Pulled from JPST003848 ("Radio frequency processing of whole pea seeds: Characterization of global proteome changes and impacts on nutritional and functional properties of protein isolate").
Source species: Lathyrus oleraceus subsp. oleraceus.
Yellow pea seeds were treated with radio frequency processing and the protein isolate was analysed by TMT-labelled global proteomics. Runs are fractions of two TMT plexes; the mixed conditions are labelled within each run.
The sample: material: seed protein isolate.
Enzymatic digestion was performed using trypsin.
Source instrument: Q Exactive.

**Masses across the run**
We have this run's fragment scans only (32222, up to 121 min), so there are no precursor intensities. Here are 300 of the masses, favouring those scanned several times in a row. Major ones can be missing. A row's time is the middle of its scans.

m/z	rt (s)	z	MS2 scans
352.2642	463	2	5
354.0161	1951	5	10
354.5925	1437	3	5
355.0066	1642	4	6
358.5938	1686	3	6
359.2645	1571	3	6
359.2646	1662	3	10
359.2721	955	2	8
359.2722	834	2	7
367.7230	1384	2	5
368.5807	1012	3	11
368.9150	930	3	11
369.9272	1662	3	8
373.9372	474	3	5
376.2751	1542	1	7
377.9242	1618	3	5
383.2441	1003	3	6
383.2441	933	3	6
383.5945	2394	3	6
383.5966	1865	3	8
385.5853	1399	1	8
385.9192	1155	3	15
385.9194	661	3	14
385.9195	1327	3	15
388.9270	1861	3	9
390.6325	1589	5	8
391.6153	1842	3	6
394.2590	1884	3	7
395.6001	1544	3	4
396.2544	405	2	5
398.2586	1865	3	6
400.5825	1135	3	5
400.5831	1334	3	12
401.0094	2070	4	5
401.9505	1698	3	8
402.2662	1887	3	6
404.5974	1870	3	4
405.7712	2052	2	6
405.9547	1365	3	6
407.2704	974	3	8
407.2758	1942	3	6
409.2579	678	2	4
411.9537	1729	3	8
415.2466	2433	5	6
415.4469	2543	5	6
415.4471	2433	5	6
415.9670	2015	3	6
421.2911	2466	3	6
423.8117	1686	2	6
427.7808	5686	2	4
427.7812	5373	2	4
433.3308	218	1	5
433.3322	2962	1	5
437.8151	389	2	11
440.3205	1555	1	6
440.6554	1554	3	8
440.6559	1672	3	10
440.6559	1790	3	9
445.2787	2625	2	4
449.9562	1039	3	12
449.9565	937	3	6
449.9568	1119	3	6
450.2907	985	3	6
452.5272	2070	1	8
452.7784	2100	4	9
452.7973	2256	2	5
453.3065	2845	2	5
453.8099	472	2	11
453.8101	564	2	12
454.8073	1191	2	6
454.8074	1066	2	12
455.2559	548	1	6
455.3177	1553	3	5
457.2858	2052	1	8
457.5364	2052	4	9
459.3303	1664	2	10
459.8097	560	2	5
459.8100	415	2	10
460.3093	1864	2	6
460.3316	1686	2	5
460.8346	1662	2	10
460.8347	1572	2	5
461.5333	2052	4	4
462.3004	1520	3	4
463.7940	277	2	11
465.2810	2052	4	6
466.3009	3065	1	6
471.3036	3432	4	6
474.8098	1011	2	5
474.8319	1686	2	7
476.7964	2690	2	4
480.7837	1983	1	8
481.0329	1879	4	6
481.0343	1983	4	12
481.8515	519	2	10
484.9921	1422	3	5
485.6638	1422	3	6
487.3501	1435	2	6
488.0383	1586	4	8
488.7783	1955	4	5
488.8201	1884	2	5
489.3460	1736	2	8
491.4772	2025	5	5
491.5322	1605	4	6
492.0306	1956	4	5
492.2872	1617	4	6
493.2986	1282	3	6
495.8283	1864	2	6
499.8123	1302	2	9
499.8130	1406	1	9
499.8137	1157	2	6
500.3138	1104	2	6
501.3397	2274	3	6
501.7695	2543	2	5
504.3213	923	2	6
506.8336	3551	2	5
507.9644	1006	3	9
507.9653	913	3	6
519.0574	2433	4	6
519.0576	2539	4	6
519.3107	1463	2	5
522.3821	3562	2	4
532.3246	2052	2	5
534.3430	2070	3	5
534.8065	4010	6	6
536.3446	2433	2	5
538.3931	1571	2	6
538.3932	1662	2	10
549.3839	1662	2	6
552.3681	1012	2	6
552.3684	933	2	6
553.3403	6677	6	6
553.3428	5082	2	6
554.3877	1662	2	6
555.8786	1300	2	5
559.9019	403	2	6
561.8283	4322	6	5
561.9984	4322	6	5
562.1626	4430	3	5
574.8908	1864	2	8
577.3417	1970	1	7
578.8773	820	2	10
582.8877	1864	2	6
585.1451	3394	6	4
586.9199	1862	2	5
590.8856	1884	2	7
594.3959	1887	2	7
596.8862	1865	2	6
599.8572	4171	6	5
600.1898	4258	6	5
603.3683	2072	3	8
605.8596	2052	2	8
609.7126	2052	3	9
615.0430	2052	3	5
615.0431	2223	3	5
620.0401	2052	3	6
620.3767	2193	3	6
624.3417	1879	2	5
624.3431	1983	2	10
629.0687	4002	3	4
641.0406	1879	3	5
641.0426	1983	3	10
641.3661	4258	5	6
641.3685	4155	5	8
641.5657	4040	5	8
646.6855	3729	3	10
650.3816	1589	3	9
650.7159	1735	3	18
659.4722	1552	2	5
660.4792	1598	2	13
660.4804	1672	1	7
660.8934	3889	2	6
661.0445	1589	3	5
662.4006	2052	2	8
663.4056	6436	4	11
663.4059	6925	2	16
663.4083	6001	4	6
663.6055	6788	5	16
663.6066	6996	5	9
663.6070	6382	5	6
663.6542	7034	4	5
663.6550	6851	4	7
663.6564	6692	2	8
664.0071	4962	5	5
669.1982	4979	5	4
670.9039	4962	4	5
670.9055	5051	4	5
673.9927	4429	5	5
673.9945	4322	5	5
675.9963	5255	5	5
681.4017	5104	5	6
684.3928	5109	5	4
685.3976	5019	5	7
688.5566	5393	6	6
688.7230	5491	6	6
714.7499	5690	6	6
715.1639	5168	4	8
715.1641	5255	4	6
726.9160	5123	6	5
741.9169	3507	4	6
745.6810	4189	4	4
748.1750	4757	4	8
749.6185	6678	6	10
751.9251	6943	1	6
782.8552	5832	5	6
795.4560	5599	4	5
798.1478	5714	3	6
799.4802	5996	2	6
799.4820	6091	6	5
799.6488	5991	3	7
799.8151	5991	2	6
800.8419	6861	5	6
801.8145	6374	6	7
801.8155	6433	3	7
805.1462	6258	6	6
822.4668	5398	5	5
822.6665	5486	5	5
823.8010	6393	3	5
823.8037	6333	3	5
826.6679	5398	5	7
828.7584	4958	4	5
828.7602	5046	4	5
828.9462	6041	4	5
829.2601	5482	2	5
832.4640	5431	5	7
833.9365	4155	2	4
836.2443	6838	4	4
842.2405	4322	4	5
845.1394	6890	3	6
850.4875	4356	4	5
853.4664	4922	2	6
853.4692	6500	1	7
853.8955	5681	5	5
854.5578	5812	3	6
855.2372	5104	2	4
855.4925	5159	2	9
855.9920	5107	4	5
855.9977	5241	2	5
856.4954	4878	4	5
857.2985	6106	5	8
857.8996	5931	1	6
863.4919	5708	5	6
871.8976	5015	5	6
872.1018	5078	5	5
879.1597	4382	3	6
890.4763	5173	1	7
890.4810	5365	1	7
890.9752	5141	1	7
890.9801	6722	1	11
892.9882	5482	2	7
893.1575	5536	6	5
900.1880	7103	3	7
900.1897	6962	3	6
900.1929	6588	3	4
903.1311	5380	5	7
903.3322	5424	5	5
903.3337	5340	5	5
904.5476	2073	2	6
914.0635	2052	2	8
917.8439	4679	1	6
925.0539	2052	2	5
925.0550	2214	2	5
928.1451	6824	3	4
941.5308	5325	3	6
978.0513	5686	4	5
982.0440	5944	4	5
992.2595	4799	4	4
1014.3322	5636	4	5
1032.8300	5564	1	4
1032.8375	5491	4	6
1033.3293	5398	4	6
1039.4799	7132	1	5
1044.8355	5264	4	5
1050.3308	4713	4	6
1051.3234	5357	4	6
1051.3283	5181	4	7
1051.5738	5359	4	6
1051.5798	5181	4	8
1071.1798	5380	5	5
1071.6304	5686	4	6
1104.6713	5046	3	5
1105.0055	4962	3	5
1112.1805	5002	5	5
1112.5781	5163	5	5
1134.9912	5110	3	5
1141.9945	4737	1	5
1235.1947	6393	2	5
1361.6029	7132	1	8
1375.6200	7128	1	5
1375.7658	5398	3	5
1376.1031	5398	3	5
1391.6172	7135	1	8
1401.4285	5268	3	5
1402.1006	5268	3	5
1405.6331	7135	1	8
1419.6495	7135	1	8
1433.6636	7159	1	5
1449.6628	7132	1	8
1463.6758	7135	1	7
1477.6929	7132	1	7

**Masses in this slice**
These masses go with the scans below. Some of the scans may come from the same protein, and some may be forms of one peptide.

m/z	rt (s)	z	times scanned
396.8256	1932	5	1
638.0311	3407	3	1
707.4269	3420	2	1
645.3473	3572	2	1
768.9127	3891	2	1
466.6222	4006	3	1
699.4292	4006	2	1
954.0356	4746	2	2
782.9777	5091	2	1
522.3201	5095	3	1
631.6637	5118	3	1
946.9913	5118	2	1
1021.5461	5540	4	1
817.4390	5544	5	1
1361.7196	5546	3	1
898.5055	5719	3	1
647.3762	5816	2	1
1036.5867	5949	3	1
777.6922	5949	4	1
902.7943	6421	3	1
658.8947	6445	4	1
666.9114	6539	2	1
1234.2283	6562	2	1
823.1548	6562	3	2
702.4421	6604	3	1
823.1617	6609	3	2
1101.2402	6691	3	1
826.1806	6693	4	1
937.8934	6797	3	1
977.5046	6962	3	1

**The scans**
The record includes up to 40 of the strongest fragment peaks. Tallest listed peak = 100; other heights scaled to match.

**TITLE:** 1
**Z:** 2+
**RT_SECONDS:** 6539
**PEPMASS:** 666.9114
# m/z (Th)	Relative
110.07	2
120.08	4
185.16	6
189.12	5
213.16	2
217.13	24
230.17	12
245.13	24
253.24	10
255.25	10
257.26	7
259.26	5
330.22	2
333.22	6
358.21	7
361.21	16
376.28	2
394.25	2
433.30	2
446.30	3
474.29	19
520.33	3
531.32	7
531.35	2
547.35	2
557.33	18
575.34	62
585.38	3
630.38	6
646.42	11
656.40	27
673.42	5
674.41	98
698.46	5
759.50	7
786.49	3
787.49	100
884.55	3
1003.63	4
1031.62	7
Assignments: 120.08 (imm(F)), 185.16 (VL-CO internal), 189.12 (y2), 213.16 (VL internal), 217.13 (PF-CO internal), 230.17 (whole tag), 245.13 (PF internal), 333.22 (a1), 358.21 (LPF internal), 361.21 (b1), 446.30 (a2), 474.29 (b2), 547.35 (a3), 557.33 (b3-H2O), 575.34 (b3), 646.42 (a4), 656.40 (b4-H2O), 674.41 (b4), 759.50 (a5), 787.49 (b5), 884.55 (b6), 1003.63 (a7), 1031.62 (b7)
Best match: (+229.16)-MLTVLPFLVA
How sure: secure, 99%
From: EF-hand domain-containing protein (KIW84_063504, A0A9D4W9P4)

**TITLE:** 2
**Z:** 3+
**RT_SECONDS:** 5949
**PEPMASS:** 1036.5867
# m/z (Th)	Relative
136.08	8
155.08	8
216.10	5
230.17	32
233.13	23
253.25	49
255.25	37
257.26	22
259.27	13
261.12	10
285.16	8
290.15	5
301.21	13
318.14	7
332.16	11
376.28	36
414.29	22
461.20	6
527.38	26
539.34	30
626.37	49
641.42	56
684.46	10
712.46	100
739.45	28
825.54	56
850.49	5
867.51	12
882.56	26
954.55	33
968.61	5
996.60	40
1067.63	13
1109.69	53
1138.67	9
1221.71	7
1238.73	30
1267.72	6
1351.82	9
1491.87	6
Assignments: 136.08 (imm(Y)), 155.08 (GP internal), 216.10 (SQ internal), 230.17 (whole tag), 233.13 (PY-CO internal), 261.12 (PY internal), 285.16 (IGN internal), 301.21 (b1), 318.14 (GPY internal), 332.16 (PYA internal), 376.28 (y1), 414.29 (b2), 461.20 (PYAE internal), 527.38 (b3), 539.34 (y2), 626.37 (y3), 641.42 (b4), 684.46 (a5), 712.46 (b5), 739.45 (y4), 825.54 (b6), 850.49 (y5-NH3), 867.51 (y5), 882.56 (b7), 954.55 (y6), 968.61 (a8), 996.60 (b8), 1067.63 (y7), 1109.69 (b9), 1138.67 (y8), 1221.71 (b10-NH3), 1238.73 (b10), 1267.72 (y9), 1351.82 (b11), 1491.87 (b13-H2O)
Best match: (+229.16)-ALLNAIGNLELTGPYAEALSQLSYK(+229.16)
How sure: secure, 99%
From: Alpha-1,4 glucan phosphorylase (KIW84_011729, A0A9D5BFS4)

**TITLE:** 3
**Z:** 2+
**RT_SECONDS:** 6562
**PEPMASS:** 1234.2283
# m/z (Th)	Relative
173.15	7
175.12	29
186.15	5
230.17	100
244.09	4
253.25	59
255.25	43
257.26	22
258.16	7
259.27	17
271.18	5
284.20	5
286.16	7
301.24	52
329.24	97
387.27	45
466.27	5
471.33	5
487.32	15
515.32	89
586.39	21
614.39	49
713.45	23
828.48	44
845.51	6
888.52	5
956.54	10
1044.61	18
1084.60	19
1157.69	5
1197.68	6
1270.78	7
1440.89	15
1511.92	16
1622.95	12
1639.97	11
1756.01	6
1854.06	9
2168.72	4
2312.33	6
Assignments: 175.12 (y1), 230.17 (whole tag), 244.09 (DQ internal), 258.16 (WV-CO internal), 271.18 (y2-NH3), 284.20 (GLL internal), 286.16 (WV internal), 301.24 (a1), 329.24 (b1), 387.27 (y3), 487.32 (a2), 515.32 (b2), 586.39 (a3), 614.39 (b3), 713.45 (b4), 828.48 (b5), 888.52 (y8), 956.54 (b6), 1044.61 (y10), 1084.60 (b8), 1157.69 (y11), 1197.68 (b9), 1270.78 (y12), 1440.89 (y14), 1511.92 (y15), 1622.95 (y16-NH3), 1639.97 (y16), 1854.06 (y18)
Best match: (+229.16)-VWVVDQAGLLIGVVSLSDVIR
How sure: secure, 99%
From: CBS domain-containing protein (KIW84_058323, A0A9D4X4N2)

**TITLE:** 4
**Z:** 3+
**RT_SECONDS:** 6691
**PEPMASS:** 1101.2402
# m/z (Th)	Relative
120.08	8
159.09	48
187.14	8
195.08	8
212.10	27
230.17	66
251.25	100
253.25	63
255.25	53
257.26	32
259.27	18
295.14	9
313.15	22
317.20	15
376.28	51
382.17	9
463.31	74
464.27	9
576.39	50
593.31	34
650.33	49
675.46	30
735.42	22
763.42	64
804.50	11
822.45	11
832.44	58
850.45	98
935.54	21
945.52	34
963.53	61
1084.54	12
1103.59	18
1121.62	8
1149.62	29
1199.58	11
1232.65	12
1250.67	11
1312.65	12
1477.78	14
Assignments: 120.08 (imm(F)), 159.09 (imm(W)), 212.10 (NP internal), 230.17 (whole tag), 295.14 (PNT-H2O internal), 313.15 (PNT internal), 317.20 (b1), 376.28 (y1), 463.31 (y2), 464.27 (b2), 576.39 (y3), 593.31 (b3), 650.33 (b4), 675.46 (y4), 735.42 (a5), 763.42 (b5), 804.50 (y5), 822.45 (a6), 832.44 (b6-H2O), 850.45 (b6), 935.54 (y6), 945.52 (b7-H2O), 963.53 (b7), 1084.54 (y7), 1121.62 (a8), 1149.62 (b8), 1199.58 (y8), 1232.65 (b9-H2O), 1250.67 (b9), 1312.65 (y9), 1477.78 (b11)
Best match: [+229.1629]-SFEGLSLWTLNPNTSLLDC[+45.9877]MEVLSK[+229.1629]
How sure: probable, 90%
From: CBS domain-containing protein (KIW84_058323, A0A9D4X4N2)

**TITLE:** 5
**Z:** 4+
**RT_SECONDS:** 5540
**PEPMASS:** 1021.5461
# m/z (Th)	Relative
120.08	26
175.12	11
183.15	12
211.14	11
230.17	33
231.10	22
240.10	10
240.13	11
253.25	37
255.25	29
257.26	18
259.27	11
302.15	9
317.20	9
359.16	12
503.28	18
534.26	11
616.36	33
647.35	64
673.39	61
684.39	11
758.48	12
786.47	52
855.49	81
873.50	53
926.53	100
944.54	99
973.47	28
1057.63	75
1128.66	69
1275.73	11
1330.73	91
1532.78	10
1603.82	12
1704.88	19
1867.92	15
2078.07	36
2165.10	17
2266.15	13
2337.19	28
Assignments: 120.08 (imm(F)), 175.12 (y1), 183.15 (PL-CO internal), 211.14 (PL internal), 230.17 (whole tag), 317.20 (b1), 359.16 (TEQ internal), 503.28 (b2), 534.26 (y5), 616.36 (b3), 647.35 (y6), 673.39 (b4), 684.39 (DK(+229.16)PN internal), 758.48 (a5), 786.47 (b5), 855.49 (b6-H2O), 873.50 (b6), 926.53 (b7-H2O), 944.54 (b7), 973.47 (y9), 1057.63 (b8), 1128.66 (b9), 1275.73 (b10), 1330.73 (y10), 1532.78 (y12), 1603.82 (y13), 1704.88 (y14), 1867.92 (y15), 2078.07 (y17), 2165.10 (y18), 2266.15 (y19), 2337.19 (y20)
Best match: (+229.16)-SWLGISALAFTEQIATSPLYTASDK(+229.16)PNDIGNSTR
How sure: secure, 99%
From: CBS domain-containing protein (KIW84_058323, A0A9D4X4N2)

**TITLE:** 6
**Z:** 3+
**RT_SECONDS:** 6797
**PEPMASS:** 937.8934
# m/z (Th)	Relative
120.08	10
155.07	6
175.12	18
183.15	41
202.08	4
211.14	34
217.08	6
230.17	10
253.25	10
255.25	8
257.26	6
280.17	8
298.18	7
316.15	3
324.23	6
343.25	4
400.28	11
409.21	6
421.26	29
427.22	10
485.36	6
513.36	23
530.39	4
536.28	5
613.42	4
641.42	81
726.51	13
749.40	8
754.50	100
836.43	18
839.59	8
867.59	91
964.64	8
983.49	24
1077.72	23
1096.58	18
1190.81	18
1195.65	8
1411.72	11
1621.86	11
Assignments: 120.08 (imm(F)), 175.12 (y1), 183.15 (LP-CO internal), 202.08 (SN internal), 211.14 (LP internal), 217.08 (SE internal), 230.17 (whole tag), 280.17 (PIS-H2O internal), 298.18 (PIS internal), 316.15 (SEV internal), 324.23 (LLP internal), 343.25 (b1), 400.28 (b2), 421.26 (y3), 427.22 (PISE internal), 485.36 (a3), 513.36 (b3), 536.28 (y4), 613.42 (a4), 641.42 (b4), 726.51 (a5), 749.40 (y6), 754.50 (b5), 836.43 (y7), 839.59 (a6), 867.59 (b6), 964.64 (b7), 983.49 (y8), 1077.72 (b8), 1096.58 (y9), 1190.81 (b9), 1195.65 (y10), 1411.72 (y12), 1621.86 (y14)
Best match: (+229.16)-LGIQLLPLLPISEVLFSNVDFVR
How sure: secure, 99%
From: glucan endo-1,3-beta-D-glucosidase (KIW84_011601, A0A9D5GVE3)

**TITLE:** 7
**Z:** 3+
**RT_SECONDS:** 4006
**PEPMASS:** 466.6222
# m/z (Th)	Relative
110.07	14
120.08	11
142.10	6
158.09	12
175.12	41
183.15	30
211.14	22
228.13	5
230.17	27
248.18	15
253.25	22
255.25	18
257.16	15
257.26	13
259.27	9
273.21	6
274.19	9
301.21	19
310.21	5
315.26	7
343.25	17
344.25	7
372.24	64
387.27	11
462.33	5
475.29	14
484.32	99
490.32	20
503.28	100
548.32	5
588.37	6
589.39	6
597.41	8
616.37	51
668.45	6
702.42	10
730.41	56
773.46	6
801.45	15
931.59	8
Assignments: 158.09 (y1-NH3), 175.12 (y1), 183.15 (LP-CO internal), 211.14 (LP internal), 228.13 (LN internal), 230.17 (whole tag), 257.16 (y2-NH3), 273.21 (a1), 274.19 (y2), 301.21 (b1), 310.21 (PIV internal), 344.25 (a2), 372.24 (b2), 387.27 (y3), 475.29 (a3), 484.32 (y4), 503.28 (b3), 588.37 (a4), 597.41 (y5), 616.37 (b4), 668.45 (y6), 702.42 (a5), 730.41 (b5), 773.46 (a6), 801.45 (b6)
Best match: (+229.16)-AAMLNALPIVR
How sure: secure, 99%
From: CBS domain-containing protein (KIW84_058323, A0A9D4X4N2)

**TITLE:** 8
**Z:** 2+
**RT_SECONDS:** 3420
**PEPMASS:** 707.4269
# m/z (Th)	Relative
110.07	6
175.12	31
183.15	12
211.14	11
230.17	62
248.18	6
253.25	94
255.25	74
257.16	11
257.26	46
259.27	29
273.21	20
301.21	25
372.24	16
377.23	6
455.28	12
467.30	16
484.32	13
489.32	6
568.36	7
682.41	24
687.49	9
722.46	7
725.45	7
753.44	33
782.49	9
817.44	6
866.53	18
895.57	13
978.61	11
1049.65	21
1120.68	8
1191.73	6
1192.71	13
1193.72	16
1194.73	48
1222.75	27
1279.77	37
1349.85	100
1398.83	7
Relative to scan 7, this peptide measures about 15.99 Da heavier. Recurring here: scan 7's b1, b2, y1 and y4. Shifted by that mass: scan 7's b6 to 817.44.
Assignments: 175.12 (y1), 230.17 (whole tag), 257.16 (y2-NH3), 273.21 (a1), 301.21 (b1), 372.24 (b2), 455.28 (b3-CH4SO), 467.30 (y4-NH3), 484.32 (y4), 568.36 (b4-CH4SO), 682.41 (b5-CH4SO), 753.44 (b6-CH4SO), 782.49 (y7), 817.44 (b6), 866.53 (b7-CH4SO), 895.57 (y8), 978.61 (y9-CH4SO), 1049.65 (y10-CH4SO)
Best match: (+229.16)-AAM(+15.99)LNALPIVR
How sure: secure, 99%
From: CBS domain-containing protein (KIW84_058323, A0A9D4X4N2)

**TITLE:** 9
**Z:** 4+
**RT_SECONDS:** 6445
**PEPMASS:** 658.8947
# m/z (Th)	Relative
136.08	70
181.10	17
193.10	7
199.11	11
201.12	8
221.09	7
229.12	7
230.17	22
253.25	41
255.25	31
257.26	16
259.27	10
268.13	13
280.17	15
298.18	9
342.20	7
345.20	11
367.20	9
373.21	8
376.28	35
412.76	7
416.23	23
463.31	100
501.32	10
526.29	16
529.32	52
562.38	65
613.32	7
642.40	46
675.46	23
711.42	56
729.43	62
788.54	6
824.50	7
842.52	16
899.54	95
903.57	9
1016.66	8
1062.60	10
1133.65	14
Assignments: 136.08 (imm(Y)), 181.10 (PT-H2O internal), 193.10 (GY-CO internal), 199.11 (PT internal), 201.12 (LS internal), 221.09 (GY internal), 229.12 (LD internal), 230.17 (whole tag), 280.17 (PTV-H2O internal), 298.18 (PTV internal), 342.20 (LDL internal), 345.20 (b1), 376.28 (y1), 416.23 (b2), 463.31 (y2), 501.32 (a3), 526.29 (PTVLD internal), 529.32 (b3), 562.38 (y3), 642.40 (b4), 675.46 (y4), 711.42 (b5-H2O), 729.43 (b5), 788.54 (y5), 824.50 (b6-H2O), 842.52 (b6), 899.54 (b7), 903.57 (y6), 1016.66 (y7), 1062.60 (b8), 1133.65 (b9)
Best match: (+229.16)-DALLSLGYAVSPTVLDLLVSK(+229.16)
How sure: secure, 99%
From: EF-hand domain-containing protein (KIW84_063504, A0A9D4W9P4)

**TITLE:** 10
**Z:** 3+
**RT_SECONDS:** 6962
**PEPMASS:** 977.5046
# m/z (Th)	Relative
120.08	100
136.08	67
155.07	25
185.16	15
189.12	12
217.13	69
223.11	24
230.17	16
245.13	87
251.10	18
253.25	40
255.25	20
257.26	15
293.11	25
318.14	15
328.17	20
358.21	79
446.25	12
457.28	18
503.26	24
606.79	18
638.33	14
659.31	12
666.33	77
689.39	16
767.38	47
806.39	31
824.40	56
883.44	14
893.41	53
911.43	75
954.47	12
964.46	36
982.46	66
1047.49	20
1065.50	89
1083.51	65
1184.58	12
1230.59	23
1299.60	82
Assignments: 120.08 (imm(F)), 136.08 (imm(Y)), 189.12 (y2), 217.13 (PF-CO internal), 223.11 (SY-CO internal), 230.17 (whole tag), 245.13 (PF internal), 251.10 (SY internal), 293.11 (YE internal), 358.21 (LPF internal), 446.25 (b2), 457.28 (VLPF internal), 503.26 (b3), 638.33 (a4), 666.33 (b4), 767.38 (b5), 806.39 (b6-H2O), 824.40 (b6), 883.44 (a7), 893.41 (b7-H2O), 911.43 (b7), 954.47 (a8), 964.46 (b8-H2O), 982.46 (b8), 1065.50 (b9-H2O), 1083.51 (b9), 1230.59 (b10), 1299.60 (b11-H2O)
Best match: (+229.16)-DTGYTGSATFSYEAFMLTVLPFLVA
How sure: probable, 90%
From: EF-hand domain-containing protein (KIW84_063504, A0A9D4W9P4)

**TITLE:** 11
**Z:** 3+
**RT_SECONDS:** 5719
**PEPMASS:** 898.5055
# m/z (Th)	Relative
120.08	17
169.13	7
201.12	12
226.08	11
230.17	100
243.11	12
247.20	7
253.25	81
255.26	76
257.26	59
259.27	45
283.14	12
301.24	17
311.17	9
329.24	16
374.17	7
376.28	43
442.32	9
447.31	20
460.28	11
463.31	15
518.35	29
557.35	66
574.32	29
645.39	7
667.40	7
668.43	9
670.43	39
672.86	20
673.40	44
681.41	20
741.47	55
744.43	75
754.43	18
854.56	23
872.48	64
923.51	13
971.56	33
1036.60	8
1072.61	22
Assignments: 230.17 (whole tag), 374.17 (TSNA internal), 376.28 (y1), 447.31 (y2), 460.28 (b2), 518.35 (y3), 574.32 (b3), 645.39 (a4), 673.40 (b4), 681.41 (y4), 744.43 (b5), 872.48 (b6), 923.51 (y6), 971.56 (b7), 1036.60 (y7), 1072.61 (b8)
Best match: (+229.16)-MVNVAQVTSNALSLINQYAAK(+229.16)
How sure: secure, 99%
From: Pectinesterase inhibitor domain-containing protein (KIW84_056443, A0A9D4X0Y6)

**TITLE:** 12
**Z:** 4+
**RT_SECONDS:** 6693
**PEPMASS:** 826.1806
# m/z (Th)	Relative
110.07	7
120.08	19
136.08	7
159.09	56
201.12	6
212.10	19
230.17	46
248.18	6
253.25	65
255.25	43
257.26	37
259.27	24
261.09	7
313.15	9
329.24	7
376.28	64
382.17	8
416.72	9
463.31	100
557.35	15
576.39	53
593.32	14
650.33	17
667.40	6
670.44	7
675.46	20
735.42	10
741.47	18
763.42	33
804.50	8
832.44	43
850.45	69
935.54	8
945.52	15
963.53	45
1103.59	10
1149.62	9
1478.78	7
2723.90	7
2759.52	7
Same neutral mass as scan 4, in a different charge state and at about the same time. The peaks in common include scan 4's b7, b8, y1, y2, y3, y4, y5 and y6.
Assignments: 120.08 (imm(F)), 159.09 (imm(W)), 201.12 (LS internal), 212.10 (NP internal), 230.17 (whole tag), 261.09 (ME internal), 313.15 (PNT internal), 376.28 (y1), 463.31 (y2), 576.39 (y3), 593.32 (b3), 650.33 (b4), 675.46 (y4), 735.42 (a5), 763.42 (b5), 804.50 (y5), 832.44 (b6-H2O), 850.45 (b6), 935.54 (y6), 945.52 (b7-H2O), 963.53 (b7), 1149.62 (b8)
Best match: [+229.1629]-SFEGLSLWTLNPNTSLLDC[+45.9877]MEVLSK[+229.1629]
How sure: probable, 90%
From: CBS domain-containing protein (KIW84_058323, A0A9D4X4N2)

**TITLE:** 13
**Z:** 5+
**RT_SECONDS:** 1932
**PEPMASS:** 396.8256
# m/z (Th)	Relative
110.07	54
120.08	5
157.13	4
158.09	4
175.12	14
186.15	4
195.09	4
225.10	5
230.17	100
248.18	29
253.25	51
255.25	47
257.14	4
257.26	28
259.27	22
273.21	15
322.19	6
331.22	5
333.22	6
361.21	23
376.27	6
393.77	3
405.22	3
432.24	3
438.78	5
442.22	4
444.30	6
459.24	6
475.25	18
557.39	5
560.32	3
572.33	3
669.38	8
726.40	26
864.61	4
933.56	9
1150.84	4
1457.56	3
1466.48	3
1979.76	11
Assignments: 110.07 (imm(H)), 120.08 (imm(F)), 158.09 (y1-NH3), 175.12 (y1), 230.17 (whole tag), 322.19 (y2), 333.22 (a1), 361.21 (b1), 405.22 (HGPI internal), 432.24 (y7++), 442.22 (y3-NH3), 459.24 (y3), 475.25 (b2), 572.33 (y4), 669.38 (y5), 726.40 (y6), 933.56 (b4)
Best match: (+229.16)-MNTK(+229.16)PSHGPIHFR
How sure: secure, 99%
From: 60S ribosomal protein L13a-4 (KIW84_021002, A0A9D4Y6M9)

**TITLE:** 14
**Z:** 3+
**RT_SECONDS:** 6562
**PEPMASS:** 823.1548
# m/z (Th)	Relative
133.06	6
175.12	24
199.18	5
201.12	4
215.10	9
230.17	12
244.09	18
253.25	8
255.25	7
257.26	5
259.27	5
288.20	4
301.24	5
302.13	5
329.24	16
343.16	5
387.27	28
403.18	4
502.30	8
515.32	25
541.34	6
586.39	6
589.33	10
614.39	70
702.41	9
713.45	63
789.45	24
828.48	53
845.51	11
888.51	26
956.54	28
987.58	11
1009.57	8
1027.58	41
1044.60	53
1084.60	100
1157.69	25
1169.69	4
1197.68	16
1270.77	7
Same neutral mass as scan 3, at another charge and at about the same time. Shared peaks include that scan's b8, b9, y1, y3, y8, y10, y11 and y12.
Assignments: 175.12 (y1), 201.12 (SL internal), 215.10 (VD internal), 230.17 (whole tag), 244.09 (DQ internal), 288.20 (y2), 301.24 (a1), 302.13 (SDV internal), 329.24 (b1), 343.16 (VDQ internal), 387.27 (y3), 403.18 (SLSD internal), 502.30 (y4), 515.32 (b2), 586.39 (a3), 589.33 (y5), 614.39 (b3), 702.41 (y6), 713.45 (b4), 789.45 (y7), 828.48 (b5), 888.51 (y8), 956.54 (b6), 987.58 (y9), 1009.57 (b7-H2O), 1027.58 (b7), 1044.60 (y10), 1084.60 (b8), 1157.69 (y11), 1169.69 (a9), 1197.68 (b9), 1270.77 (y12)
Best match: (+229.16)-VWVVDQAGLLIGVVSLSDVIR
How sure: secure, 99%
From: CBS domain-containing protein (KIW84_058323, A0A9D4X4N2)

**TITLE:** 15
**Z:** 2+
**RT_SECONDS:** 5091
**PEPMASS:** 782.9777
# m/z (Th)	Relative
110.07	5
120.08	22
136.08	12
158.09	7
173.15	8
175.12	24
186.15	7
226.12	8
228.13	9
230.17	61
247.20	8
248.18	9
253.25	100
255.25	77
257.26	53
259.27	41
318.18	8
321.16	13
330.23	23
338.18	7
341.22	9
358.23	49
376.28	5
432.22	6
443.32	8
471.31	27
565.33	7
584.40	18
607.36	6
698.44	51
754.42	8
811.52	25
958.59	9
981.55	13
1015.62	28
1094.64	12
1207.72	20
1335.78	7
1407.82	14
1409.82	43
Assignments: 120.08 (imm(F)), 136.08 (imm(Y)), 158.09 (y1-NH3), 175.12 (y1), 228.13 (LN internal), 230.17 (whole tag), 318.18 (IFG internal), 321.16 (y2-NH3), 330.23 (a1), 338.18 (y2), 341.22 (LLN internal), 358.23 (b1), 432.22 (NIFG internal), 443.32 (a2), 471.31 (b2), 584.40 (b3), 607.36 (y5), 698.44 (b4), 754.42 (y6), 811.52 (b5), 958.59 (b6), 981.55 (y8), 1015.62 (b7), 1094.64 (y9), 1207.72 (y10)
Best match: (+229.16)-QLLNIFGIVYR
How sure: secure, 99%
From: Alpha-1,4 glucan phosphorylase (KIW84_011729, A0A9D5BFS4)

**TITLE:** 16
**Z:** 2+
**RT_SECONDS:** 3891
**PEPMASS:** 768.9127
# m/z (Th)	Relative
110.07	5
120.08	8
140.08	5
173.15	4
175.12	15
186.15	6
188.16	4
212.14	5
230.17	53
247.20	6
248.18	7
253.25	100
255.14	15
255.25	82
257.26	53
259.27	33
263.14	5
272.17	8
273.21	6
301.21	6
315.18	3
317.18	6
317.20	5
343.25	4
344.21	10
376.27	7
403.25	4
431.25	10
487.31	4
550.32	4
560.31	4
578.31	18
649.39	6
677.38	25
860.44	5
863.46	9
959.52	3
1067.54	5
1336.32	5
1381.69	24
Assignments: 120.08 (imm(F)), 175.12 (y1), 230.17 (whole tag), 255.14 (y2-NH3), 272.17 (y2), 344.21 (b1), 403.25 (a2), 431.25 (b2), 550.32 (a3), 560.31 (b3-H2O), 578.31 (b3), 649.39 (a4), 677.38 (b4), 860.44 (y7), 863.46 (b5), 959.52 (y8), 1067.54 (b7)
Best match: (+229.16)-NSFVWFGPTPR
How sure: secure, 99%
From: Uncharacterized protein (KIW84_010071, A0A9D5BB22)

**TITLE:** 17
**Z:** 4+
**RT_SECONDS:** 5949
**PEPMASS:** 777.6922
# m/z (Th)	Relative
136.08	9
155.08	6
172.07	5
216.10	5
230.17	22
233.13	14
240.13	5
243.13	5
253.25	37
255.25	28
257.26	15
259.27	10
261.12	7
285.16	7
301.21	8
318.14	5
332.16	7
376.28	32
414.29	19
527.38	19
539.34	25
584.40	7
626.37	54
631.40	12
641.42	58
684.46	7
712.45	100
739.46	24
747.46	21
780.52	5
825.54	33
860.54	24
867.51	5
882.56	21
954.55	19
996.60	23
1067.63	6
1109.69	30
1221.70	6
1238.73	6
Same neutral mass as scan 2, at another charge and at about the same time. Shared peaks include that scan's b10, y1, y2, y3, y4, y5, y6 and y7.
Assignments: 136.08 (imm(Y)), 155.08 (GP internal), 172.07 (GN internal), 216.10 (SQ internal), 230.17 (whole tag), 233.13 (PY-CO internal), 243.13 (LE internal), 261.12 (PY internal), 285.16 (IGN internal), 301.21 (b1), 318.14 (GPY internal), 332.16 (PYA internal), 376.28 (y1), 414.29 (b2), 527.38 (b3), 539.34 (y2), 626.37 (y3), 641.42 (b4), 684.46 (a5), 712.45 (b5), 739.46 (y4), 825.54 (b6), 867.51 (y5), 882.56 (b7), 954.55 (y6), 996.60 (b8), 1067.63 (y7), 1109.69 (b9), 1221.70 (b10-NH3), 1238.73 (b10)
Best match: (+229.16)-ALLNAIGNLELTGPYAEALSQLSYK(+229.16)
How sure: secure, 99%
From: Alpha-1,4 glucan phosphorylase (KIW84_011729, A0A9D5BFS4)

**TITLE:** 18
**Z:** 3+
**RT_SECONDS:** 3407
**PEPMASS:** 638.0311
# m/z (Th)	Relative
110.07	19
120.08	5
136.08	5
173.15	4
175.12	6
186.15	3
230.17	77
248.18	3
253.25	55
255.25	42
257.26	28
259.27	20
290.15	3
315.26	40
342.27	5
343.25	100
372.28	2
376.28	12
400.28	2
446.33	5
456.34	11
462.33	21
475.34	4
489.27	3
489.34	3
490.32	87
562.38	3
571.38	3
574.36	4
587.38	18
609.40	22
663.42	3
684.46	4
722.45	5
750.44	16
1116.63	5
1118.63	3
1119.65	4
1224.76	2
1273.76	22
Assignments: 110.07 (imm(H)), 120.08 (imm(F)), 136.08 (imm(Y)), 230.17 (whole tag), 315.26 (a1), 343.25 (b1), 376.28 (y1), 456.34 (b2), 475.34 (y2), 562.38 (y3), 587.38 (b3), 663.42 (y4), 722.45 (a4), 750.44 (b4)
Best match: (+229.16)-LLMYHFTNTSVK(+229.16)
How sure: secure, 99%
From: EF-hand domain-containing protein (KIW84_063504, A0A9D4W9P4)

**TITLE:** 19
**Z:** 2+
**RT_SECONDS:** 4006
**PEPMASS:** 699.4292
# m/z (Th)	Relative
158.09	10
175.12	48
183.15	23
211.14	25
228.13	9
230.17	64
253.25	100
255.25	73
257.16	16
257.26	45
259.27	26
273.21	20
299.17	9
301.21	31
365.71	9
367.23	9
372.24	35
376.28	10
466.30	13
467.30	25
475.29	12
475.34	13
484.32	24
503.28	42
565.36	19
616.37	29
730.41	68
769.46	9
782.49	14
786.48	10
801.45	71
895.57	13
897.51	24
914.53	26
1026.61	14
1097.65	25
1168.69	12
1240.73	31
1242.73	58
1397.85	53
Same neutral mass as scan 7, at another charge and at about the same time. Recurring here: that scan's b1, b2, b3, b4, b5, b6, y1 and y4.
Assignments: 158.09 (y1-NH3), 175.12 (y1), 183.15 (LP-CO internal), 211.14 (LP internal), 228.13 (LN internal), 230.17 (whole tag), 257.16 (y2-NH3), 273.21 (a1), 299.17 (LNA internal), 301.21 (b1), 372.24 (b2), 467.30 (y4-NH3), 475.29 (a3), 484.32 (y4), 503.28 (b3), 616.37 (b4), 730.41 (b5), 782.49 (y7), 801.45 (b6), 895.57 (y8), 897.51 (b7-NH3), 914.53 (b7), 1026.61 (y9), 1097.65 (y10), 1397.85 (parent)
Best match: (+229.16)-AAMLNALPIVR
How sure: secure, 99%
From: CBS domain-containing protein (KIW84_058323, A0A9D4X4N2)

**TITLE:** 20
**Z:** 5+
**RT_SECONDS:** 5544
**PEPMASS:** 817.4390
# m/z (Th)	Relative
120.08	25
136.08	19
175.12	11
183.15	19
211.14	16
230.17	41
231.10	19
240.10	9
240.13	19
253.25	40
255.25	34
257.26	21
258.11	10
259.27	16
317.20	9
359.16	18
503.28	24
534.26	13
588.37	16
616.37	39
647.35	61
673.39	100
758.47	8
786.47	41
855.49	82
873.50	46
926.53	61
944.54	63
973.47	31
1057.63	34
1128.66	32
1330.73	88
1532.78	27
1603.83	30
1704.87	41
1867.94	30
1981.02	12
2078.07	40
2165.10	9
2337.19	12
Same neutral mass as scan 5, at another charge and at about the same time. Recurring here: scan 5's y10, y12, y13, y14, y15, y17, y18 and y20.
Assignments: 120.08 (imm(F)), 136.08 (imm(Y)), 175.12 (y1), 183.15 (PL-CO internal), 211.14 (PL internal), 230.17 (whole tag), 240.10 (EQ-H2O internal), 258.11 (EQ internal), 317.20 (b1), 359.16 (TEQ internal), 503.28 (b2), 534.26 (y5), 588.37 (a3), 616.37 (b3), 647.35 (y6), 673.39 (b4), 758.47 (a5), 786.47 (b5), 855.49 (b6-H2O), 873.50 (b6), 926.53 (b7-H2O), 944.54 (b7), 973.47 (y9), 1057.63 (b8), 1128.66 (b9), 1330.73 (y10), 1532.78 (y12), 1603.83 (y13), 1704.87 (y14), 1867.94 (y15), 1981.02 (y16), 2078.07 (y17), 2165.10 (y18), 2337.19 (y20)
Best match: (+229.16)-SWLGISALAFTEQIATSPLYTASDK(+229.16)PNDIGNSTR
How sure: secure, 99%
From: CBS domain-containing protein (KIW84_058323, A0A9D4X4N2)

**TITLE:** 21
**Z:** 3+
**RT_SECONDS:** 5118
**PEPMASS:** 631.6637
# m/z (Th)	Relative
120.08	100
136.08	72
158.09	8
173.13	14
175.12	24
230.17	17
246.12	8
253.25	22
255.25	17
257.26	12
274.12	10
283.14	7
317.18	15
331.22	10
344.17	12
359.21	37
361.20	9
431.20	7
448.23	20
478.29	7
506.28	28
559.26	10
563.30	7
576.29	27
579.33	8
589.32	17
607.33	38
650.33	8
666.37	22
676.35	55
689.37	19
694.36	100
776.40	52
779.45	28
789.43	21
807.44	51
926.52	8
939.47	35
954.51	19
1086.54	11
Assignments: 120.08 (imm(F)), 136.08 (imm(Y)), 158.09 (y1-NH3), 175.12 (y1), 230.17 (whole tag), 246.12 (SW-CO internal), 274.12 (SW internal), 331.22 (a1), 344.17 (y2-NH3), 359.21 (b1), 361.20 (y2), 431.20 (y3-NH3), 448.23 (y3), 478.29 (a2), 506.28 (b2), 559.26 (y4-NH3), 576.29 (y4), 579.33 (a3), 589.32 (b3-H2O), 607.33 (b3), 666.37 (a4), 676.35 (b4-H2O), 689.37 (y5), 694.36 (b4), 776.40 (y6), 779.45 (a5), 789.43 (b5-H2O), 807.44 (b5), 926.52 (a6), 939.47 (y7), 954.51 (b6), 1086.54 (y8)
Best match: (+229.16)-EFTSLFYSLQSWR
How sure: secure, 99%
From: EF-hand domain-containing protein (KIW84_063504, A0A9D4W9P4)

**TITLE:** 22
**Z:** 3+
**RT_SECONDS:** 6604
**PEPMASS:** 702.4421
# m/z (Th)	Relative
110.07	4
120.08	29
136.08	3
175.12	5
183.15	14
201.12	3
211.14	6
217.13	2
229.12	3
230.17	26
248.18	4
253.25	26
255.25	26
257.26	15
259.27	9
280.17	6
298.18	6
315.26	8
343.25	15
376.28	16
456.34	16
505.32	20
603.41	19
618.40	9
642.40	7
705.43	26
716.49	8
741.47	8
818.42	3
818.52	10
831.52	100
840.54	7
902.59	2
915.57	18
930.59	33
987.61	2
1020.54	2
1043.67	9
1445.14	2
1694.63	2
Assignments: 120.08 (imm(F)), 183.15 (PL-CO internal), 201.12 (LS internal), 211.14 (PL internal), 229.12 (LD internal), 230.17 (whole tag), 280.17 (PLS-H2O internal), 298.18 (PLS internal), 315.26 (a1), 343.25 (b1), 376.28 (y1), 456.34 (b2), 505.32 (y2), 603.41 (b3), 618.40 (y3), 705.43 (y4), 716.49 (b4), 818.52 (y5), 831.52 (b5), 902.59 (a6), 915.57 (y6), 930.59 (b6), 1043.67 (b7)
Best match: (+229.16)-ILFLDVIFPLSLEK(+229.16)
How sure: secure, 99%
From: UDP-glucose:glycoprotein glucosyltransferase (KIW84_015835, A0A9D5H185)

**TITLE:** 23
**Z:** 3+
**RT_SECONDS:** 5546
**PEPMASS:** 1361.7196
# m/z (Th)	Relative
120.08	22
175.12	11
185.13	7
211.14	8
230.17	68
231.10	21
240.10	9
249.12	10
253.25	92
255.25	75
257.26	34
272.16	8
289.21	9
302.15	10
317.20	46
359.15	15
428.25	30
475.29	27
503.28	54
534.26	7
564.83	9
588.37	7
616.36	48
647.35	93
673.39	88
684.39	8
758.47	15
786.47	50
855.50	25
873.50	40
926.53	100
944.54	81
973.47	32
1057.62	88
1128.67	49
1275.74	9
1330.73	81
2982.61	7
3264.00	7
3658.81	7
The same neutral mass as scan 5, in a different charge state and at about the same time. Recurring here: that scan's b8, b9, b10, y1, y5, y6, y9 and y10.
Assignments: 120.08 (imm(F)), 175.12 (y1), 185.13 (AL internal), 211.14 (PL internal), 230.17 (whole tag), 249.12 (FT internal), 272.16 (ISA internal), 289.21 (a1), 317.20 (b1), 359.15 (TEQ internal), 475.29 (a2), 503.28 (b2), 534.26 (y5), 588.37 (a3), 616.36 (b3), 647.35 (y6), 673.39 (b4), 684.39 (DK(+229.16)PN internal), 758.47 (a5), 786.47 (b5), 855.50 (b6-H2O), 873.50 (b6), 926.53 (b7-H2O), 944.54 (b7), 973.47 (y9), 1057.62 (b8), 1128.67 (b9), 1275.74 (b10), 1330.73 (y10)
Best match: (+229.16)-SWLGISALAFTEQIATSPLYTASDK(+229.16)PNDIGNSTR
How sure: probable, 90%
From: CBS domain-containing protein (KIW84_058323, A0A9D4X4N2)

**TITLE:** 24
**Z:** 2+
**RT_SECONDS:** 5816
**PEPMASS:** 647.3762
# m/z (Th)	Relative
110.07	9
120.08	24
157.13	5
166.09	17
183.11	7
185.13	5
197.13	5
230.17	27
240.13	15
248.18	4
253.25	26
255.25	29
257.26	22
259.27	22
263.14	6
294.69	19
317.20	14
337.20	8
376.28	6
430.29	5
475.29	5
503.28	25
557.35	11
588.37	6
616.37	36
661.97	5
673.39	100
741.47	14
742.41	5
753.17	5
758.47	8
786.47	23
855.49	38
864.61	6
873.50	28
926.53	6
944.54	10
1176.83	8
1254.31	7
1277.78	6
Relative to scan 23, this peptide measures about 2789.40 Da lighter. Shared peaks include scan 23's b1, b2, b3, b4, b5, b6 and b7.
Assignments: 120.08 (imm(F)), 157.13 (AL-CO internal), 166.09 (y1), 185.13 (AL internal), 230.17 (whole tag), 317.20 (b1), 475.29 (a2), 503.28 (b2), 588.37 (a3), 616.37 (b3), 673.39 (b4), 758.47 (a5), 786.47 (b5), 855.49 (b6-H2O), 873.50 (b6), 926.53 (b7-H2O), 944.54 (b7)
Best match: (+229.16)-SWLGISALAF
How sure: secure, 99%
From: CBS domain-containing protein (KIW84_058323, A0A9D4X4N2)

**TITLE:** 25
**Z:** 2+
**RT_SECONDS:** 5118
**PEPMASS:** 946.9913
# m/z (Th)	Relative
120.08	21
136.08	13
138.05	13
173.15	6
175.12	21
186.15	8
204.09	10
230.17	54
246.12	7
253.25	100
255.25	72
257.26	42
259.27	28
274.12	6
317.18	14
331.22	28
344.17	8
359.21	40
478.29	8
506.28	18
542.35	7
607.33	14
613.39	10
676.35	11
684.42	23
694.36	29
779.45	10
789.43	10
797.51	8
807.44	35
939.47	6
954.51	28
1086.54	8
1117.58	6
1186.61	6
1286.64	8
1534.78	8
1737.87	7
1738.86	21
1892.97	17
The same neutral mass as scan 21, at another charge and at about the same time. Recurring here: that scan's b2, b3, b4, b5, b6, y1, y7 and y8.
Assignments: 120.08 (imm(F)), 136.08 (imm(Y)), 175.12 (y1), 230.17 (whole tag), 246.12 (SW-CO internal), 274.12 (SW internal), 331.22 (a1), 344.17 (y2-NH3), 359.21 (b1), 478.29 (a2), 506.28 (b2), 607.33 (b3), 676.35 (b4-H2O), 694.36 (b4), 779.45 (a5), 789.43 (b5-H2O), 807.44 (b5), 939.47 (y7), 954.51 (b6), 1086.54 (y8), 1117.58 (b7), 1186.61 (b8-H2O), 1534.78 (y12), 1892.97 (parent)
Best match: (+229.16)-EFTSLFYSLQSWR
How sure: secure, 99%
From: EF-hand domain-containing protein (KIW84_063504, A0A9D4W9P4)

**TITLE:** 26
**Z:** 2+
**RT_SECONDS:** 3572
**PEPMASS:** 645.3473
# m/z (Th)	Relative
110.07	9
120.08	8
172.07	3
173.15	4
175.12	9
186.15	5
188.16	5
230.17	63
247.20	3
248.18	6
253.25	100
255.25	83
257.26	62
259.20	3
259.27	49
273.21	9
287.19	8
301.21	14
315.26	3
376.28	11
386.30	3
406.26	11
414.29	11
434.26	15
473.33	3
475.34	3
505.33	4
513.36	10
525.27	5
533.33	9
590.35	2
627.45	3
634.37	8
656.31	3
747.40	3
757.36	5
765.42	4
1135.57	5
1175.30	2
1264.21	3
Assignments: 120.08 (imm(F)), 230.17 (whole tag), 259.20 (a1), 287.19 (b1), 376.28 (y1), 406.26 (a2), 434.26 (b2), 505.33 (a3), 525.27 (y2), 533.33 (b3), 634.37 (b4), 656.31 (y3), 747.40 (b5-H2O), 757.36 (y4), 765.42 (b5)
Best match: [+229.1629]-GFVTMC[+45.9877]K[+229.1629]
How sure: probable, 90%
From: Pectinesterase inhibitor domain-containing protein (KIW84_056443, A0A9D4X0Y6)

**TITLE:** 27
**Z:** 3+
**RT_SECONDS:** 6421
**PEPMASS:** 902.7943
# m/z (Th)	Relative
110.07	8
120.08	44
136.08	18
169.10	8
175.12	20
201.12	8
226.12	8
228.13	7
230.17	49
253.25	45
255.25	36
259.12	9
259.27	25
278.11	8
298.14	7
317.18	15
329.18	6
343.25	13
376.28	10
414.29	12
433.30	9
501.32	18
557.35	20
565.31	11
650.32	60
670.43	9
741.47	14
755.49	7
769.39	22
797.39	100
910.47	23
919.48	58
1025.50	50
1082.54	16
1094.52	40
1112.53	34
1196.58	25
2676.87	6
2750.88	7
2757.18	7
Assignments: 120.08 (imm(F)), 136.08 (imm(Y)), 169.10 (PA internal), 175.12 (y1), 201.12 (SL internal), 228.13 (LN internal), 230.17 (whole tag), 278.11 (NY internal), 329.18 (TLN internal), 343.25 (b1), 414.29 (b2), 501.32 (b3), 565.31 (y5), 650.32 (b4), 769.39 (a5), 797.39 (b5), 910.47 (b6), 919.48 (y8), 1025.50 (b7), 1082.54 (y9), 1094.52 (b8-H2O), 1112.53 (b8), 1196.58 (y10)
Best match: [+229.1629]-LASC[+45.9877]FLDSLATLNYPAWGYGLR
How sure: probable, 90%
From: Alpha-1,4 glucan phosphorylase (KIW84_011729, A0A9D5BFS4)

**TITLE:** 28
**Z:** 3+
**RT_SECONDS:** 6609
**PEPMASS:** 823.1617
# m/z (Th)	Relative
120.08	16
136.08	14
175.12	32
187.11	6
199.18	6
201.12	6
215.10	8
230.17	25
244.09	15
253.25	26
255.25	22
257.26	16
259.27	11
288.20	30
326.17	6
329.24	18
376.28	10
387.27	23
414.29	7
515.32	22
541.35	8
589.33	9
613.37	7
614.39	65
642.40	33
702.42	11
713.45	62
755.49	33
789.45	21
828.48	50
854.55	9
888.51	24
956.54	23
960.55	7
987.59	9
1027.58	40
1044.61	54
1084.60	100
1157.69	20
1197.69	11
Same precursor as scan 14. Shared peaks include scan 14's y3, y5, y6, y7, y8, y9, y10 and y11.
Assignments: 175.12 (y1), 187.11 (VS internal), 201.12 (SL internal), 215.10 (VD internal), 230.17 (whole tag), 244.09 (DQ internal), 288.20 (y2), 329.24 (b1), 387.27 (y3), 515.32 (b2), 589.33 (y5), 614.39 (b3), 702.42 (y6), 713.45 (b4), 789.45 (y7), 828.48 (b5), 888.51 (y8), 956.54 (b6), 987.59 (y9), 1027.58 (b7), 1044.61 (y10), 1084.60 (b8), 1157.69 (y11), 1197.69 (b9)
Best match: (+229.16)-VWVVDQAGLLIGVVSLSDVIR
How sure: probable, 90%
From: CBS domain-containing protein (KIW84_058323, A0A9D4X4N2)

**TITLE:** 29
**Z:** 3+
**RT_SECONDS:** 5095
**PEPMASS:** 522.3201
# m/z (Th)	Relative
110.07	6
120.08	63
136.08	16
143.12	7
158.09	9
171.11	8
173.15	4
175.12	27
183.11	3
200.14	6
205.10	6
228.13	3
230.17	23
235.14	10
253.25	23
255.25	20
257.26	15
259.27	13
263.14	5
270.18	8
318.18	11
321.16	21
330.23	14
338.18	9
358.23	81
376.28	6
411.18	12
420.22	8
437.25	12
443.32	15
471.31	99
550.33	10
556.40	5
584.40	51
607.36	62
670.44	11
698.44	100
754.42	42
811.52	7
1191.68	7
The same neutral mass as scan 15, at another charge and at about the same time. Recurring here: that scan's b2, b3, b4, b5, y1, y2, y5 and y6.
Assignments: 120.08 (imm(F)), 136.08 (imm(Y)), 143.12 (GI-CO internal), 158.09 (y1-NH3), 171.11 (GI internal), 175.12 (y1), 200.14 (LN-CO internal), 205.10 (FG internal), 228.13 (LN internal), 230.17 (whole tag), 235.14 (VY-CO internal), 263.14 (VY internal), 270.18 (GIV internal), 318.18 (IFG internal), 321.16 (y2-NH3), 330.23 (a1), 338.18 (y2), 358.23 (b1), 420.22 (y3-NH3), 437.25 (y3), 443.32 (a2), 471.31 (b2), 550.33 (y4), 556.40 (a3), 584.40 (b3), 607.36 (y5), 670.44 (a4), 698.44 (b4), 754.42 (y6), 811.52 (b5)
Best match: (+229.16)-QLLNIFGIVYR
How sure: secure, 99%
From: Alpha-1,4 glucan phosphorylase (KIW84_011729, A0A9D5BFS4)

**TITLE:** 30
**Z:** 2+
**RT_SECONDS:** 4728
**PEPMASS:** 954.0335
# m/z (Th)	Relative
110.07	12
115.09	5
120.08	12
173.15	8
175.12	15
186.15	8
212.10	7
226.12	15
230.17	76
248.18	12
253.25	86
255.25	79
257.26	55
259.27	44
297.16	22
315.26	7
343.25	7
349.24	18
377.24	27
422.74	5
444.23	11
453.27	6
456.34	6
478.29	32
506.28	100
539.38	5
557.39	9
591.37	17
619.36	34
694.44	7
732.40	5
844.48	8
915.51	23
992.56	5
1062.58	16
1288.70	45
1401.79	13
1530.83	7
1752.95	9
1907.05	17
Assignments: 120.08 (imm(F)), 175.12 (y1), 226.12 (PQ internal), 230.17 (whole tag), 297.16 (PQA internal), 349.24 (a1), 377.24 (b1), 444.23 (PQAF internal), 478.29 (a2), 506.28 (b2), 591.37 (a3), 619.36 (b3), 732.40 (y7), 844.48 (b5), 915.51 (b6), 992.56 (y9), 1062.58 (b7), 1288.70 (y12), 1401.79 (y13), 1530.83 (y14), 1907.05 (parent)
Best match: (+229.16)-FELPQAFIATAQSVR
How sure: secure, 99%
From: Alpha-1,4 glucan phosphorylase (KIW84_011729, A0A9D5BFS4)

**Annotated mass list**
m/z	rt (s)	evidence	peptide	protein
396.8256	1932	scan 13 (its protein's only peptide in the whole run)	(+229.16)-MNTK(+229.16)PSHGPIHFR	60S ribosomal protein L13a-4 (A0A9D4Y6M9) (rests on one peptide)
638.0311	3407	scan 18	(+229.16)-LLMYHFTNTSVK(+229.16)	EF-hand domain-containing protein (A0A9D4W9P4)
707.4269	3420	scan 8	(+229.16)-AAM(+15.99)LNALPIVR	CBS domain-containing protein (A0A9D4X4N2)
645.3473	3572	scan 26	[+229.1629]-GFVTMC[+45.9877]K[+229.1629]	Pectinesterase inhibitor domain-containing protein (A0A9D4X0Y6)
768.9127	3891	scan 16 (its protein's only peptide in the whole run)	(+229.16)-NSFVWFGPTPR	Uncharacterized protein (A0A9D5BB22) (rests on one peptide)
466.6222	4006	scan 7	(+229.16)-AAMLNALPIVR	CBS domain-containing protein (A0A9D4X4N2)
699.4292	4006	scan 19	(+229.16)-AAMLNALPIVR	CBS domain-containing protein (A0A9D4X4N2)
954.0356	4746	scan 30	(+229.16)-FELPQAFIATAQSVR	Alpha-1,4 glucan phosphorylase (A0A9D5BFS4)
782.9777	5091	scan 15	(+229.16)-QLLNIFGIVYR	Alpha-1,4 glucan phosphorylase (A0A9D5BFS4)
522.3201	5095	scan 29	(+229.16)-QLLNIFGIVYR	Alpha-1,4 glucan phosphorylase (A0A9D5BFS4)
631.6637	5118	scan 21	(+229.16)-EFTSLFYSLQSWR	EF-hand domain-containing protein (A0A9D4W9P4)
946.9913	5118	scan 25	(+229.16)-EFTSLFYSLQSWR	EF-hand domain-containing protein (A0A9D4W9P4)
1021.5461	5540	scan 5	(+229.16)-SWLGISALAFTEQIATSPLYTASDK(+229.16)PNDIGNSTR	CBS domain-containing protein (A0A9D4X4N2)
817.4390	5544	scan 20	(+229.16)-SWLGISALAFTEQIATSPLYTASDK(+229.16)PNDIGNSTR	CBS domain-containing protein (A0A9D4X4N2)
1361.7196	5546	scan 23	(+229.16)-SWLGISALAFTEQIATSPLYTASDK(+229.16)PNDIGNSTR	CBS domain-containing protein (A0A9D4X4N2)
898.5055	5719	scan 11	(+229.16)-MVNVAQVTSNALSLINQYAAK(+229.16)	Pectinesterase inhibitor domain-containing protein (A0A9D4X0Y6)
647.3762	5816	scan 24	(+229.16)-SWLGISALAF	CBS domain-containing protein (A0A9D4X4N2)
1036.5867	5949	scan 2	(+229.16)-ALLNAIGNLELTGPYAEALSQLSYK(+229.16)	Alpha-1,4 glucan phosphorylase (A0A9D5BFS4)
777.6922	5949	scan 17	(+229.16)-ALLNAIGNLELTGPYAEALSQLSYK(+229.16)	Alpha-1,4 glucan phosphorylase (A0A9D5BFS4)
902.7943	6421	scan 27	[+229.1629]-LASC[+45.9877]FLDSLATLNYPAWGYGLR	Alpha-1,4 glucan phosphorylase (A0A9D5BFS4)
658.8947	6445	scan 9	(+229.16)-DALLSLGYAVSPTVLDLLVSK(+229.16)	EF-hand domain-containing protein (A0A9D4W9P4)
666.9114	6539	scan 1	(+229.16)-MLTVLPFLVA	EF-hand domain-containing protein (A0A9D4W9P4)
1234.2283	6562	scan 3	(+229.16)-VWVVDQAGLLIGVVSLSDVIR	CBS domain-containing protein (A0A9D4X4N2)
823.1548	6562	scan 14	(+229.16)-VWVVDQAGLLIGVVSLSDVIR	CBS domain-containing protein (A0A9D4X4N2)
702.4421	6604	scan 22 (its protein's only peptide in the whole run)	(+229.16)-ILFLDVIFPLSLEK(+229.16)	UDP-glucose:glycoprotein glucosyltransferase (A0A9D5H185) (rests on one peptide)
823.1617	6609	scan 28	(+229.16)-VWVVDQAGLLIGVVSLSDVIR	CBS domain-containing protein (A0A9D4X4N2)
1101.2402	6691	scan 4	[+229.1629]-SFEGLSLWTLNPNTSLLDC[+45.9877]MEVLSK[+229.1629]	CBS domain-containing protein (A0A9D4X4N2)
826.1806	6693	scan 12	[+229.1629]-SFEGLSLWTLNPNTSLLDC[+45.9877]MEVLSK[+229.1629]	CBS domain-containing protein (A0A9D4X4N2)
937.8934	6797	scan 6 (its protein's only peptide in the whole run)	(+229.16)-LGIQLLPLLPISEVLFSNVDFVR	glucan endo-1,3-beta-D-glucosidase (A0A9D5GVE3) (rests on one peptide)
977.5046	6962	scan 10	(+229.16)-DTGYTGSATFSYEAFMLTVLPFLVA	EF-hand domain-containing protein (A0A9D4W9P4)

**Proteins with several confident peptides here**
- Scans 1, 9, 10, 18, 21 and 25: 5 peptides of EF-hand domain-containing protein (KIW84_063504, A0A9D4W9P4). These scans cover residues 182-193, 199-211, 232-252 and 286-310 of its 310 residues.
- Scans 2, 15, 17, 27, 29 and 30: 4 peptides of Alpha-1,4 glucan phosphorylase (KIW84_011729, A0A9D5BFS4). These scans cover residues 116-130, 164-188, 209-230 and 733-743 of its 995 residues.
- Scans 3, 4, 5, 7, 8, 12, 14, 19, 20, 23, 24 and 28: 5 peptides of CBS domain-containing protein (KIW84_058323, A0A9D4X4N2). These scans cover residues 136-160, 247-257, 296-329 and 355-375 of its 387 residues.
- Scans 11 and 26: 2 peptides of Pectinesterase inhibitor domain-containing protein (KIW84_056443, A0A9D4X0Y6). These scans cover residues 113-119 and 205-225 of its 226 residues.